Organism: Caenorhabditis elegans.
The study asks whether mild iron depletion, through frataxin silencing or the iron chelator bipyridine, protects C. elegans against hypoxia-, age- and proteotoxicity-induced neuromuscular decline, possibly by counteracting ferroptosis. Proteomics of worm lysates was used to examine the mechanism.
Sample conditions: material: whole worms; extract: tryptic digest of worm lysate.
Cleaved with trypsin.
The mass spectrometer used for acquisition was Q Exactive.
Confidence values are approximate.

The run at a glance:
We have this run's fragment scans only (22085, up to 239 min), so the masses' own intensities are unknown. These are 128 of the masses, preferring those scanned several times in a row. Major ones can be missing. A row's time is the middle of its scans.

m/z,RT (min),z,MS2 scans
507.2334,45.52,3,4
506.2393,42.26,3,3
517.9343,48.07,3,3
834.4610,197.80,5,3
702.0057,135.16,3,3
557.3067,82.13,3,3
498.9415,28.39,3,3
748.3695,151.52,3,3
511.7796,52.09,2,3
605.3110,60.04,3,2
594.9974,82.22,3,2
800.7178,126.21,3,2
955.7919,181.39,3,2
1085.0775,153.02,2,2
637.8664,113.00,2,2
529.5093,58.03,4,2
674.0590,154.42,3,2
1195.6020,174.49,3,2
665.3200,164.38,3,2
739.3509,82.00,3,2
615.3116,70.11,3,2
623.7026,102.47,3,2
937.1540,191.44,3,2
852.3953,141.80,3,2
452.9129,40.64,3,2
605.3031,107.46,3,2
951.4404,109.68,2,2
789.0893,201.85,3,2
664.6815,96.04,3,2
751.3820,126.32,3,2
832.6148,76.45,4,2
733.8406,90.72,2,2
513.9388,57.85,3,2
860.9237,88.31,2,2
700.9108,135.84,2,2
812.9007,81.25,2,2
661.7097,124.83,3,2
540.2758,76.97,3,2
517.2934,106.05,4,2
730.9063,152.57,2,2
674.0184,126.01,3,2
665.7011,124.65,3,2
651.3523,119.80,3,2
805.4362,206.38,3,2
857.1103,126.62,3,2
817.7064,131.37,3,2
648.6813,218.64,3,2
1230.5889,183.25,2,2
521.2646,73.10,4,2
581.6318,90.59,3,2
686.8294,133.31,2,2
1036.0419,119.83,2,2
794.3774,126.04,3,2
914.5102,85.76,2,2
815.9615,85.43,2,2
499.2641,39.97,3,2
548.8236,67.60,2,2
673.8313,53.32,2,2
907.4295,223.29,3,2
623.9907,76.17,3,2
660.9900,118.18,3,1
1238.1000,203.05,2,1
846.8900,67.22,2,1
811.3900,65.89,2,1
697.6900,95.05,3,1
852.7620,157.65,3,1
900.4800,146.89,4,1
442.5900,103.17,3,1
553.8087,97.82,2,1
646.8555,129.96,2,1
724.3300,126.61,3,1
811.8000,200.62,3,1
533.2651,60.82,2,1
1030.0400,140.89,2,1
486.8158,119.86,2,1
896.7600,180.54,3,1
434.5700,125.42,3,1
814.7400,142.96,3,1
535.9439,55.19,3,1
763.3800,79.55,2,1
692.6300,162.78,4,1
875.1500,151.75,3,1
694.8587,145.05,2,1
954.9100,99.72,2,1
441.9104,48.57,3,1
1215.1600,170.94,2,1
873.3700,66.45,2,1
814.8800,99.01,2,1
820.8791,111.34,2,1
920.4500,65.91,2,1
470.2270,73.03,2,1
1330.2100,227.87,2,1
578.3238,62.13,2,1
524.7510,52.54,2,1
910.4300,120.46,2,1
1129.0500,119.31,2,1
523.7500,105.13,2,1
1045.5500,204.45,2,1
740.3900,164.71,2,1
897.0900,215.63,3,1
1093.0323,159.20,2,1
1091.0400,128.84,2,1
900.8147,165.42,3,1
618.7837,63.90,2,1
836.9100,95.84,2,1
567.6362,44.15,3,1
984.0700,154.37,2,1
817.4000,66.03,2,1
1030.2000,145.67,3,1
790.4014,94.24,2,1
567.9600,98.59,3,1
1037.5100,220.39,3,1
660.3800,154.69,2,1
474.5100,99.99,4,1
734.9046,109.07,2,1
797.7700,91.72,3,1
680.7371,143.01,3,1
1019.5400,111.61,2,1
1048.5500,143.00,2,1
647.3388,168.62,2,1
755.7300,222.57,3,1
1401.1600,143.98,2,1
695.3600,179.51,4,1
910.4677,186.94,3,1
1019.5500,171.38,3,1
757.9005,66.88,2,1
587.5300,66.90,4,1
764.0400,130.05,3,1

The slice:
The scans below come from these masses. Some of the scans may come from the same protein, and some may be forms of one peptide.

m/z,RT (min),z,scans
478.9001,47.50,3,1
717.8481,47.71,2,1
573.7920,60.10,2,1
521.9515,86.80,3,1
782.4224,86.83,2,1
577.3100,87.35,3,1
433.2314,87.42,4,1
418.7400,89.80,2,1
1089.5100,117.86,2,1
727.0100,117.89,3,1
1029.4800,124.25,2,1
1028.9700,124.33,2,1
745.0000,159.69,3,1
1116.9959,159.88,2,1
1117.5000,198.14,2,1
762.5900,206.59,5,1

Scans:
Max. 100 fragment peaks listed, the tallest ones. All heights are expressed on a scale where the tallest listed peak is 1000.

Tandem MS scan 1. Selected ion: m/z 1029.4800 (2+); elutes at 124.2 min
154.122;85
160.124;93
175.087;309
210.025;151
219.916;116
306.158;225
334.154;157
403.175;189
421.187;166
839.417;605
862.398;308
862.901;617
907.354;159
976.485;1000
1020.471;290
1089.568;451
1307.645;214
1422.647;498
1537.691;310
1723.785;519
Best match: FWSVDDSMIHTEYSALR via the M+1 peak (prob. 0.99)
Protein: 4-hydroxyphenylpyruvate dioxygenase (hpd-1, Q22633)
Labelled peaks:
| m/z | ion |
|---|---|
| 306.158 | a2 |
| 334.154 | b2 |
| 403.175 | b3-H2O |
| 421.187 | b3 |
| 839.417 | y7 |
| 862.398 | y15 2+ |
| 862.901 | y15 2+ iso1 |
| 976.485 | y8 |
| 1020.471 | p-NH3 2+ |
| 1089.568 | y9 |
| 1307.645 | y11 |
| 1422.647 | y12 |
| 1537.691 | y13 |
| 1723.785 | y15 |

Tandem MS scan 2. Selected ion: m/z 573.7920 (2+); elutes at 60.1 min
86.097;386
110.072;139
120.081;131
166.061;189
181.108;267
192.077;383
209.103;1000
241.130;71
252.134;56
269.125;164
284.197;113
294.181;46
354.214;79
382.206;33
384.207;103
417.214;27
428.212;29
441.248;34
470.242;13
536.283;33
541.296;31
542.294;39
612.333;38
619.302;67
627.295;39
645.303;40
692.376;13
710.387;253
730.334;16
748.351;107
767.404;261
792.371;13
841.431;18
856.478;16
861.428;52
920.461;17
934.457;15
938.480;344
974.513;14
Best match: AHPMPATFFK (prob. 0.99)
Protein: 4-hydroxyphenylpyruvate dioxygenase (hpd-1, Q22633)
Labelled peaks:
| m/z | ion |
|---|---|
| 110.072 | imm H |
| 120.081 | imm F |
| 181.108 | a2 |
| 209.103 | b2 |
| 294.181 | y2 |
| 417.214 | int(PATF) |
| 441.248 | y3 |
| 542.294 | y4 |
| 645.303 | int(PMPATF) |
| 692.376 | y6-H2O |
| 710.387 | y6 |
| 841.431 | y7 |
| 920.461 | y8-H2O |
| 938.480 | y8 |

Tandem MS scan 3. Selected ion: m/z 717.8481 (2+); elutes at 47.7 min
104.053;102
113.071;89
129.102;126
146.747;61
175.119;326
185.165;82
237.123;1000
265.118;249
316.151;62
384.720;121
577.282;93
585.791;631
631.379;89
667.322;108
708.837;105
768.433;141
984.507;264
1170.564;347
Best match: TYGETDHTLLER (prob. 0.99)
Protein: 4-hydroxyphenylpyruvate dioxygenase (hpd-1, Q22633)
Labelled peaks:
| m/z | ion |
|---|---|
| 175.119 | y1 |
| 237.123 | a2 |
| 265.118 | b2 |
| 384.720 | y6 2+ |
| 577.282 | y10-NH3 2+ |
| 585.791 | y10 2+ |
| 631.379 | y5 |
| 667.322 | y11 2+ |
| 708.837 | p-H2O 2+ |
| 768.433 | y6 |
| 984.507 | y8 |
| 1170.564 | y10 |

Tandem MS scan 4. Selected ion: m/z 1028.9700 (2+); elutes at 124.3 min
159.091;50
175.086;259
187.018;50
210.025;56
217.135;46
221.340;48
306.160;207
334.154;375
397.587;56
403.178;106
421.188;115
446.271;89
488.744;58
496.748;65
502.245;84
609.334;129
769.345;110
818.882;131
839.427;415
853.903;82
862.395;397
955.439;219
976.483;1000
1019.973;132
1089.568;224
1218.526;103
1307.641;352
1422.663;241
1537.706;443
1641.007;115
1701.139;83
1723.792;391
Best match: FWSVDDSMIHTEYSALR (prob. 0.99)
Protein: 4-hydroxyphenylpyruvate dioxygenase (hpd-1, Q22633)
Labelled peaks:
| m/z | ion |
|---|---|
| 159.091 | imm W |
| 306.160 | a2 |
| 334.154 | b2 |
| 403.178 | b3-H2O |
| 421.188 | b3 |
| 446.271 | y4 |
| 488.744 | y8 2+ |
| 502.245 | b4-H2O |
| 609.334 | y5 |
| 769.345 | y13 2+ |
| 818.882 | y14 2+ |
| 839.427 | y7 |
| 862.395 | y15 2+ |
| 955.439 | y16 2+ |
| 976.483 | y8 |
| 1019.973 | p-H2O 2+ |
| 1089.568 | y9 |
| 1218.526 | b10 |
| 1307.641 | y11 |
| 1422.663 | y12 |
| 1537.706 | y13 |
| 1723.792 | y15 |

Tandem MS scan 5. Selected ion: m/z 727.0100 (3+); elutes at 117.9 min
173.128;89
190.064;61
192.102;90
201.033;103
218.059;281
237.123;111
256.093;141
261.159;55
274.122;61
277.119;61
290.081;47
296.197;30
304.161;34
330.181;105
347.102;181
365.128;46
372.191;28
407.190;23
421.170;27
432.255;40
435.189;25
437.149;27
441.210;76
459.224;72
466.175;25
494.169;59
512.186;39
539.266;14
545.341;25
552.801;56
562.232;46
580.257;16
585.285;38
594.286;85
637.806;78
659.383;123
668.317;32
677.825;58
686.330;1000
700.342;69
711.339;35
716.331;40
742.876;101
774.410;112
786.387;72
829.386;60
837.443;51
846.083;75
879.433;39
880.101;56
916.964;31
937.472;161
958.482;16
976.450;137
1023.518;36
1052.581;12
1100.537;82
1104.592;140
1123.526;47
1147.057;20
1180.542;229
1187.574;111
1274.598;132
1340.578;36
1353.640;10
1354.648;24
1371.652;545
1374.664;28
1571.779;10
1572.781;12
Best match: GC[Carbamidomethyl]EFLSIPSSYYDNLKER via the M+1 peak (prob. 0.99)
Protein: 4-hydroxyphenylpyruvate dioxygenase (hpd-1, Q22633)
Labelled peaks:
| m/z | ion |
|---|---|
| 190.064 | a2 |
| 218.059 | b2 |
| 261.159 | int(FL) |
| 277.119 | int(EF) |
| 290.081 | int(C[Carbamidomethyl]E) |
| 304.161 | y2 |
| 347.102 | b3 |
| 432.255 | y3 |
| 435.189 | int(PSSY) |
| 437.149 | int(C[Carbamidomethyl]EF) |
| 466.175 | a4 |
| 494.169 | b4 |
| 545.341 | y4 |
| 585.285 | y9-H2O 2+ |
| 594.286 | y9 2+ |
| 637.806 | y10 2+ |
| 659.383 | y5 |
| 686.330 | y11 2+ |
| 742.876 | y12 2+ |
| 774.410 | y6 |
| 786.387 | y13 2+ |
| 937.472 | y7 |
| 1100.537 | y8 |
| 1187.574 | y9 |
| 1274.598 | y10 |
| 1353.640 | y11-H2O |
| 1354.648 | y11-H2O iso1 |
| 1371.652 | y11 |
| 1571.779 | y13 |
| 1572.781 | y13 iso1 |

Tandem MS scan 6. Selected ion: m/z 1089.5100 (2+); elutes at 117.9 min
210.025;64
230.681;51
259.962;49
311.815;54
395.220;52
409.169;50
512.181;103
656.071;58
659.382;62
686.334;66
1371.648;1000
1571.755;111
Best match: GC[Carbamidomethyl]EFLSIPSSYYDNLKER (prob. 0.60) or something unlisted (prob. 0.40)
Protein: 4-hydroxyphenylpyruvate dioxygenase (hpd-1, Q22633), if the peptide is right
Labelled peaks:
| m/z | ion |
|---|---|
| 659.382 | y5 |
| 686.334 | y11 2+ |
| 1371.648 | y11 |
| 1571.755 | y13 |

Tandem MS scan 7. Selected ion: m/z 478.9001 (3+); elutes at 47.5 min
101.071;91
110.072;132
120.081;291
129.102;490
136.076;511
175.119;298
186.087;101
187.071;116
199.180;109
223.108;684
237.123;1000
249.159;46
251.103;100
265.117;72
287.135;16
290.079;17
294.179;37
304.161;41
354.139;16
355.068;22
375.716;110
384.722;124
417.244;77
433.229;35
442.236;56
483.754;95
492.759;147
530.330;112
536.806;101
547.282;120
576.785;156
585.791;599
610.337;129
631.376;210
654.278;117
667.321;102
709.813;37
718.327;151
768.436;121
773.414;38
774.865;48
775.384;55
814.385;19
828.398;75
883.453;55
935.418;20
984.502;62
The same neutral mass as scan 3, in a different charge state and at about the same time. The peaks in common include that scan's b2, y1, y5, y6, y6 2+, y8, y10 2+ and y11 2+.
Best match: TYGETDHTLLER (prob. 0.99)
Protein: 4-hydroxyphenylpyruvate dioxygenase (hpd-1, Q22633)
Labelled peaks:
| m/z | ion |
|---|---|
| 110.072 | imm H |
| 136.076 | imm Y |
| 175.119 | y1 |
| 187.071 | int(GE) |
| 237.123 | a2 |
| 265.117 | b2 |
| 287.135 | y2-NH3 |
| 304.161 | y2 |
| 354.139 | int(TDH) |
| 375.716 | y6-H2O 2+ |
| 384.722 | y6 2+ |
| 417.244 | y3 |
| 433.229 | y7-H2O 2+ |
| 442.236 | y7 2+ |
| 483.754 | y8-H2O 2+ |
| 492.759 | y8 2+ |
| 530.330 | y4 |
| 576.785 | y10-H2O 2+ |
| 585.791 | y10 2+ |
| 631.376 | y5 |
| 667.321 | y11 2+ |
| 768.436 | y6 |
| 984.502 | y8 |

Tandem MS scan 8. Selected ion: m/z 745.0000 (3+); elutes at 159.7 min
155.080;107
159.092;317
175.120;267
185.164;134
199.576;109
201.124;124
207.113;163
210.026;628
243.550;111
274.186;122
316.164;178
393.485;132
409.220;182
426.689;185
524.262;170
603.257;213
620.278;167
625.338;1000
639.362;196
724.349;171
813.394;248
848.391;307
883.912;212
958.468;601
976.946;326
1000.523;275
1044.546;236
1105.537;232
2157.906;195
Best match: QAAYWYC[Carbamidomethyl]ANFGFEPFAYK (prob. 0.60) or something unlisted (prob. 0.40)
Protein: 4-hydroxyphenylpyruvate dioxygenase (hpd-1, Q22633), if the peptide is right
Labelled peaks:
| m/z | ion |
|---|---|
| 159.092 | imm W |
| 316.164 | int(PFA) |
| 603.257 | b5-NH3 |
| 620.278 | b5 |
| 625.338 | y5 |
| 958.468 | y8 |
| 1105.537 | y9 |

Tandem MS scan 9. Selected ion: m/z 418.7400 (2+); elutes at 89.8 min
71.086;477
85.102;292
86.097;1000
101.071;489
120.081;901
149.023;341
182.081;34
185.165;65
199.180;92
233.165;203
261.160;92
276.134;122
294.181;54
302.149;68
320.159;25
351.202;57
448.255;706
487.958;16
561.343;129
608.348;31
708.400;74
Best match: GAFLPGFK (prob. 0.90)
Protein: 4-hydroxyphenylpyruvate dioxygenase (hpd-1, Q22633)
Labelled peaks:
| m/z | ion |
|---|---|
| 86.097 | imm L/I |
| 101.071 | a2 |
| 120.081 | imm F |
| 233.165 | int(FL-CO) |
| 261.160 | int(FL) |
| 276.134 | b3 |
| 294.181 | y2 |
| 302.149 | int(PGF) |
| 351.202 | y3 |
| 448.255 | y4 |
| 561.343 | y5 |
| 708.400 | y6 |

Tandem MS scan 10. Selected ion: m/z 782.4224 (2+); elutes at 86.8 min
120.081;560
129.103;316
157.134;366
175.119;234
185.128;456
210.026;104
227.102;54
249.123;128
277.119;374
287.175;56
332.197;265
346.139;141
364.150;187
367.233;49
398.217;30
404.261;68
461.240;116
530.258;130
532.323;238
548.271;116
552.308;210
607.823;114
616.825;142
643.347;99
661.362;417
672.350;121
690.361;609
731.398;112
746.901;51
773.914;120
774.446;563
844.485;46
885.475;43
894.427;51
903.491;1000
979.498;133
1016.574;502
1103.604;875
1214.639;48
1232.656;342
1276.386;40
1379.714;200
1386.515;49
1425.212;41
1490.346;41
Best match: ALFESIELEQTKR (prob. 0.99)
Protein: 4-hydroxyphenylpyruvate dioxygenase (hpd-1, Q22633)
Labelled peaks:
| m/z | ion |
|---|---|
| 120.081 | imm F |
| 157.134 | a2 |
| 175.119 | y1 |
| 185.128 | b2 |
| 249.123 | int(FE-CO) |
| 277.119 | int(FE) |
| 332.197 | b3 |
| 346.139 | int(FES-H2O) |
| 364.150 | int(FES) |
| 404.261 | y3 |
| 461.240 | b4 |
| 530.258 | b5-H2O |
| 532.323 | y4 |
| 548.271 | b5 |
| 552.308 | y9 2+ |
| 607.823 | y10-H2O 2+ |
| 616.825 | y10 2+ |
| 643.347 | b6-H2O |
| 661.362 | b6 |
| 690.361 | y11 2+ |
| 746.901 | y12 2+ |
| 773.914 | p-NH3 2+ |
| 774.446 | y6 |
| 885.475 | b8-H2O |
| 903.491 | b8 |
| 1016.574 | y8 |
| 1103.604 | y9 |
| 1214.639 | y10-H2O |
| 1232.656 | y10 |
| 1379.714 | y11 |

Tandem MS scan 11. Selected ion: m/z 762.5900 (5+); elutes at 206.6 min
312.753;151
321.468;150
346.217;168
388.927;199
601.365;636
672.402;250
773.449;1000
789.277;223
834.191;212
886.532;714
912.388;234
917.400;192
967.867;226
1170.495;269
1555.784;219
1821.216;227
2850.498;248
Best match: AISQIQEYVDYYGGSGVQHIALNTSDIITAIEALR (prob. 0.60) or something unlisted (prob. 0.40)
Protein: 4-hydroxyphenylpyruvate dioxygenase (hpd-1, Q22633), if the peptide is right
Labelled peaks:
| m/z | ion |
|---|---|
| 601.365 | y5 |
| 672.402 | y6 |
| 773.449 | y7 |
| 886.532 | y8 |

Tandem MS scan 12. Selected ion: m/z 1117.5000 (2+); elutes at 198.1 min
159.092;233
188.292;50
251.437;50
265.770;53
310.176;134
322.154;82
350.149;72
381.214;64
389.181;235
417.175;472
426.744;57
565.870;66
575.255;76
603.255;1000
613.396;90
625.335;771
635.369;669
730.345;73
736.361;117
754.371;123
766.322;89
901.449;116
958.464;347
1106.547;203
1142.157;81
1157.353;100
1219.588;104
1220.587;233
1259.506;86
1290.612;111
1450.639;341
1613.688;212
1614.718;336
Best match: QAAYWYC[Carbamidomethyl]ANFGFEPFAYK via the M+1 peak (prob. 0.95)
Protein: 4-hydroxyphenylpyruvate dioxygenase (hpd-1, Q22633)
Labelled peaks:
| m/z | ion |
|---|---|
| 159.092 | imm W |
| 310.176 | y2 |
| 322.154 | int(YW-CO) |
| 350.149 | int(YW) |
| 381.214 | y3 |
| 417.175 | b4-NH3 |
| 603.255 | b5-NH3 |
| 625.335 | y5 |
| 736.361 | y6-H2O |
| 754.371 | y6 |
| 766.322 | b6-NH3 |
| 901.449 | y7 |
| 958.464 | y8 |
| 1219.588 | y10 |
| 1220.587 | y10 iso1 |
| 1290.612 | y11 |
| 1450.639 | y12 |
| 1613.688 | y13 |

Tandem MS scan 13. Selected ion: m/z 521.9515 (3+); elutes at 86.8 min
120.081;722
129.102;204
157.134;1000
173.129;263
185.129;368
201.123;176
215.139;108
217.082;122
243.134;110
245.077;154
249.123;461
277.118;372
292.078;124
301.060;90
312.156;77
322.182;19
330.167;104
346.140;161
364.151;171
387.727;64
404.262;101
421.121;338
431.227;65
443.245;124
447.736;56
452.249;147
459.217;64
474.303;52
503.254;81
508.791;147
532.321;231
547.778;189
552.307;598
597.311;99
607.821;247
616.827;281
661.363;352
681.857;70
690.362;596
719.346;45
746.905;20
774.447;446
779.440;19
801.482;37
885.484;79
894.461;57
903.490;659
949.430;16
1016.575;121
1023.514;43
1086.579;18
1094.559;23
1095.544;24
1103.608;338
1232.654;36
The same neutral mass as scan 10, in a different charge state and at about the same time. Recurring here: scan 10's y6, y8, y9, y9 2+, y10, y10 2+, y11 2+ and y12 2+.
Best match: ALFESIELEQTKR (prob. 0.99)
Protein: 4-hydroxyphenylpyruvate dioxygenase (hpd-1, Q22633)
Labelled peaks:
| m/z | ion |
|---|---|
| 120.081 | imm F |
| 157.134 | a2 |
| 173.129 | int(SI-CO) |
| 185.129 | b2 |
| 201.123 | int(SI) |
| 215.139 | int(IE-CO) |
| 217.082 | int(ES) |
| 243.134 | int(IE) |
| 249.123 | int(FE-CO) |
| 277.118 | int(FE) |
| 312.156 | int(ESI-H2O) |
| 322.182 | y5-H2O 2+ |
| 330.167 | int(ESI) |
| 346.140 | int(FES-H2O) |
| 364.151 | int(FES) |
| 387.727 | y6 2+ |
| 404.262 | y3 |
| 443.245 | y7-H2O 2+ |
| 452.249 | y7 2+ |
| 508.791 | y8 2+ |
| 532.321 | y4 |
| 552.307 | y9 2+ |
| 607.821 | y10-H2O 2+ |
| 616.827 | y10 2+ |
| 690.362 | y11 2+ |
| 746.905 | y12 2+ |
| 774.447 | y6 |
| 903.490 | b8 |
| 1016.575 | y8 |
| 1086.579 | y9-NH3 |
| 1103.608 | y9 |
| 1232.654 | y10 |

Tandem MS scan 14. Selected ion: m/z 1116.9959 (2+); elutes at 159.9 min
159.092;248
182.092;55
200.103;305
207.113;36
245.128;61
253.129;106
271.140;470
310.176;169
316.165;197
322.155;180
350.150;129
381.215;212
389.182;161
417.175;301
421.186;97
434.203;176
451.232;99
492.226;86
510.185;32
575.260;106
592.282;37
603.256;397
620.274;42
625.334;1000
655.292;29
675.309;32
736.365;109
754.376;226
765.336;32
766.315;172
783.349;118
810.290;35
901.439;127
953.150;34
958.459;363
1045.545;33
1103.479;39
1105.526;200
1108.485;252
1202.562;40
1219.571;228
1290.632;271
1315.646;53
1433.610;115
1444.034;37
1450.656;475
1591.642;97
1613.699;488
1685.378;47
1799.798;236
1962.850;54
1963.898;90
Best match: QAAYWYC[Carbamidomethyl]ANFGFEPFAYK (prob. 0.99)
Protein: 4-hydroxyphenylpyruvate dioxygenase (hpd-1, Q22633)
Labelled peaks:
| m/z | ion |
|---|---|
| 159.092 | imm W |
| 182.092 | b2-H2O |
| 200.103 | b2 |
| 245.128 | int(PF) |
| 253.129 | b3-H2O |
| 271.140 | b3 |
| 310.176 | y2 |
| 316.165 | int(PFA) |
| 322.155 | int(YW-CO) |
| 350.150 | int(YW) |
| 381.215 | y3 |
| 417.175 | b4-NH3 |
| 421.186 | int(AYW) |
| 434.203 | b4 |
| 492.226 | int(AAYW) |
| 603.256 | b5-NH3 |
| 620.274 | b5 |
| 625.334 | y5 |
| 736.365 | y6-H2O |
| 754.376 | y6 |
| 765.336 | b6-H2O |
| 766.315 | b6-NH3 |
| 783.349 | b6 |
| 901.439 | y7 |
| 958.459 | y8 |
| 1105.526 | y9 |
| 1108.485 | p-NH3 2+ |
| 1202.562 | y10-NH3 |
| 1219.571 | y10 |
| 1290.632 | y11 |
| 1433.610 | y12-NH3 |
| 1450.656 | y12 |
| 1591.642 | b13-NH3 |
| 1613.699 | y13 |
| 1799.798 | y14 |
| 1962.850 | y15 |

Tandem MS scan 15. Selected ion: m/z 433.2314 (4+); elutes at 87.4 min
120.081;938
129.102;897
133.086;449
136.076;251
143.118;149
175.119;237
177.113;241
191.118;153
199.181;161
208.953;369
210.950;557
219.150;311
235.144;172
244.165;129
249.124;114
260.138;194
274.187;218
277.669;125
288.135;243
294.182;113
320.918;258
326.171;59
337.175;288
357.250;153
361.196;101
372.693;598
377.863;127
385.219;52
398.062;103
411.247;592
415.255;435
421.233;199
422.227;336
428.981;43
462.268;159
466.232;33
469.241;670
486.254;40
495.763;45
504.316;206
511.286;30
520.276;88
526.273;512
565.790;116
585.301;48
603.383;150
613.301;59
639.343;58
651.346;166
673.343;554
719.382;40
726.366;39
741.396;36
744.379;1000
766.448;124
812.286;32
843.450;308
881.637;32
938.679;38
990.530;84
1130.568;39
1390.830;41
Best match: GAKPDIGTFVAFDHVR (prob. 0.99)
Protein: 4-hydroxyphenylpyruvate dioxygenase (hpd-1, Q22633)
Labelled peaks:
| m/z | ion |
|---|---|
| 120.081 | b3-H2O 2+ |
| 175.119 | y1 |
| 249.124 | int(TF) |
| 274.187 | y2 |
| 326.171 | int(PDI) |
| 337.175 | y5 2+ |
| 372.693 | y6 2+ |
| 411.247 | y3 |
| 421.233 | y11 3+ |
| 422.227 | y7 2+ |
| 469.241 | b5 |
| 495.763 | y8 2+ |
| 526.273 | y4 |
| 565.790 | y10-H2O 2+ |
| 639.343 | b7 |
| 673.343 | y5 |
| 726.366 | y6-H2O |
| 744.379 | y6 |
| 843.450 | y7 |
| 1130.568 | y10-H2O |

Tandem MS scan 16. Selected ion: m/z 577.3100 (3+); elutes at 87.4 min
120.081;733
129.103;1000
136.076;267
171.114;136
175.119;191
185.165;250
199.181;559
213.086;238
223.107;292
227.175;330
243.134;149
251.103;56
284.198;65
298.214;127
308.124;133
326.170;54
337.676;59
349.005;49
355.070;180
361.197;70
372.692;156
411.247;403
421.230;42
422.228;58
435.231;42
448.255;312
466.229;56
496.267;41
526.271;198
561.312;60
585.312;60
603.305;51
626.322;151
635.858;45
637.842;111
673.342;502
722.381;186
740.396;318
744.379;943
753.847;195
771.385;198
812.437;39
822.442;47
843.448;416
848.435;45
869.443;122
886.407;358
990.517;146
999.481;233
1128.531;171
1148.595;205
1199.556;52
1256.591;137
The same neutral mass as scan 15, in a different charge state and at about the same time. The peaks in common include scan 15's y1, y3, y4, y5, y6, y6 2+, y7 and y7 2+.
Best match: GAKPDIGTFVAFDHVR (prob. 0.90)
Protein: 4-hydroxyphenylpyruvate dioxygenase (hpd-1, Q22633)
Labelled peaks:
| m/z | ion |
|---|---|
| 120.081 | b3-H2O 2+ |
| 171.114 | int(IG) |
| 175.119 | y1 |
| 213.086 | int(PD) |
| 326.170 | int(PDI) |
| 372.692 | y6 2+ |
| 411.247 | y3 |
| 422.228 | y7 2+ |
| 435.231 | b9-H2O 2+ |
| 526.271 | y4 |
| 673.342 | y5 |
| 722.381 | b8-H2O |
| 740.396 | b8 |
| 744.379 | y6 |
| 843.448 | y7 |
| 990.517 | y8 |
| 1148.595 | y10 |
Probably mixed in: ILSYGAELDADHPGFK (3+, m/z 578.29): b2 227.175, y4 448.255, y5 585.312, y8 886.407, y10 1128.531, y12 1256.591

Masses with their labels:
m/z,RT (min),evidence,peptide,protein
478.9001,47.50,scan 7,TYGETDHTLLER,hpd-1
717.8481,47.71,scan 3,TYGETDHTLLER,hpd-1
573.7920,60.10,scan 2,AHPMPATFFK,hpd-1
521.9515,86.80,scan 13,ALFESIELEQTKR,hpd-1
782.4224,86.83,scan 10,ALFESIELEQTKR,hpd-1
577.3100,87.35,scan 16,GAKPDIGTFVAFDHVR,hpd-1
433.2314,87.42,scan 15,GAKPDIGTFVAFDHVR,hpd-1
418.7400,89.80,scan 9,GAFLPGFK,hpd-1
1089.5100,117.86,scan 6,GC[Carbamidomethyl]EFLSIPSSYYDNLKER (uncertain),"hpd-1, if the peptide is right"
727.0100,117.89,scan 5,GC[Carbamidomethyl]EFLSIPSSYYDNLKER via the M+1 peak,hpd-1
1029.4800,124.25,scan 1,FWSVDDSMIHTEYSALR via the M+1 peak,hpd-1
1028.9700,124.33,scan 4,FWSVDDSMIHTEYSALR,hpd-1
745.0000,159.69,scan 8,QAAYWYC[Carbamidomethyl]ANFGFEPFAYK (uncertain),"hpd-1, if the peptide is right"
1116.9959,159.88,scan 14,QAAYWYC[Carbamidomethyl]ANFGFEPFAYK,hpd-1
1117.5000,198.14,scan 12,QAAYWYC[Carbamidomethyl]ANFGFEPFAYK via the M+1 peak,hpd-1
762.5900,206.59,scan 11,AISQIQEYVDYYGGSGVQHIALNTSDIITAIEALR (uncertain),"hpd-1, if the peptide is right"

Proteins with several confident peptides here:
- Scans 1, 2, 3, 4, 5, 7, 9, 10, 12, 13, 14, 15 and 16: 8 peptides of 4-hydroxyphenylpyruvate dioxygenase (hpd-1, Q22633). These scans cover residues 7-22, 30-47, 137-148, 153-170, 208-224, 286-303 and 367-379 of its 393 residues. Scans 6, 8 and 11 may belong here too.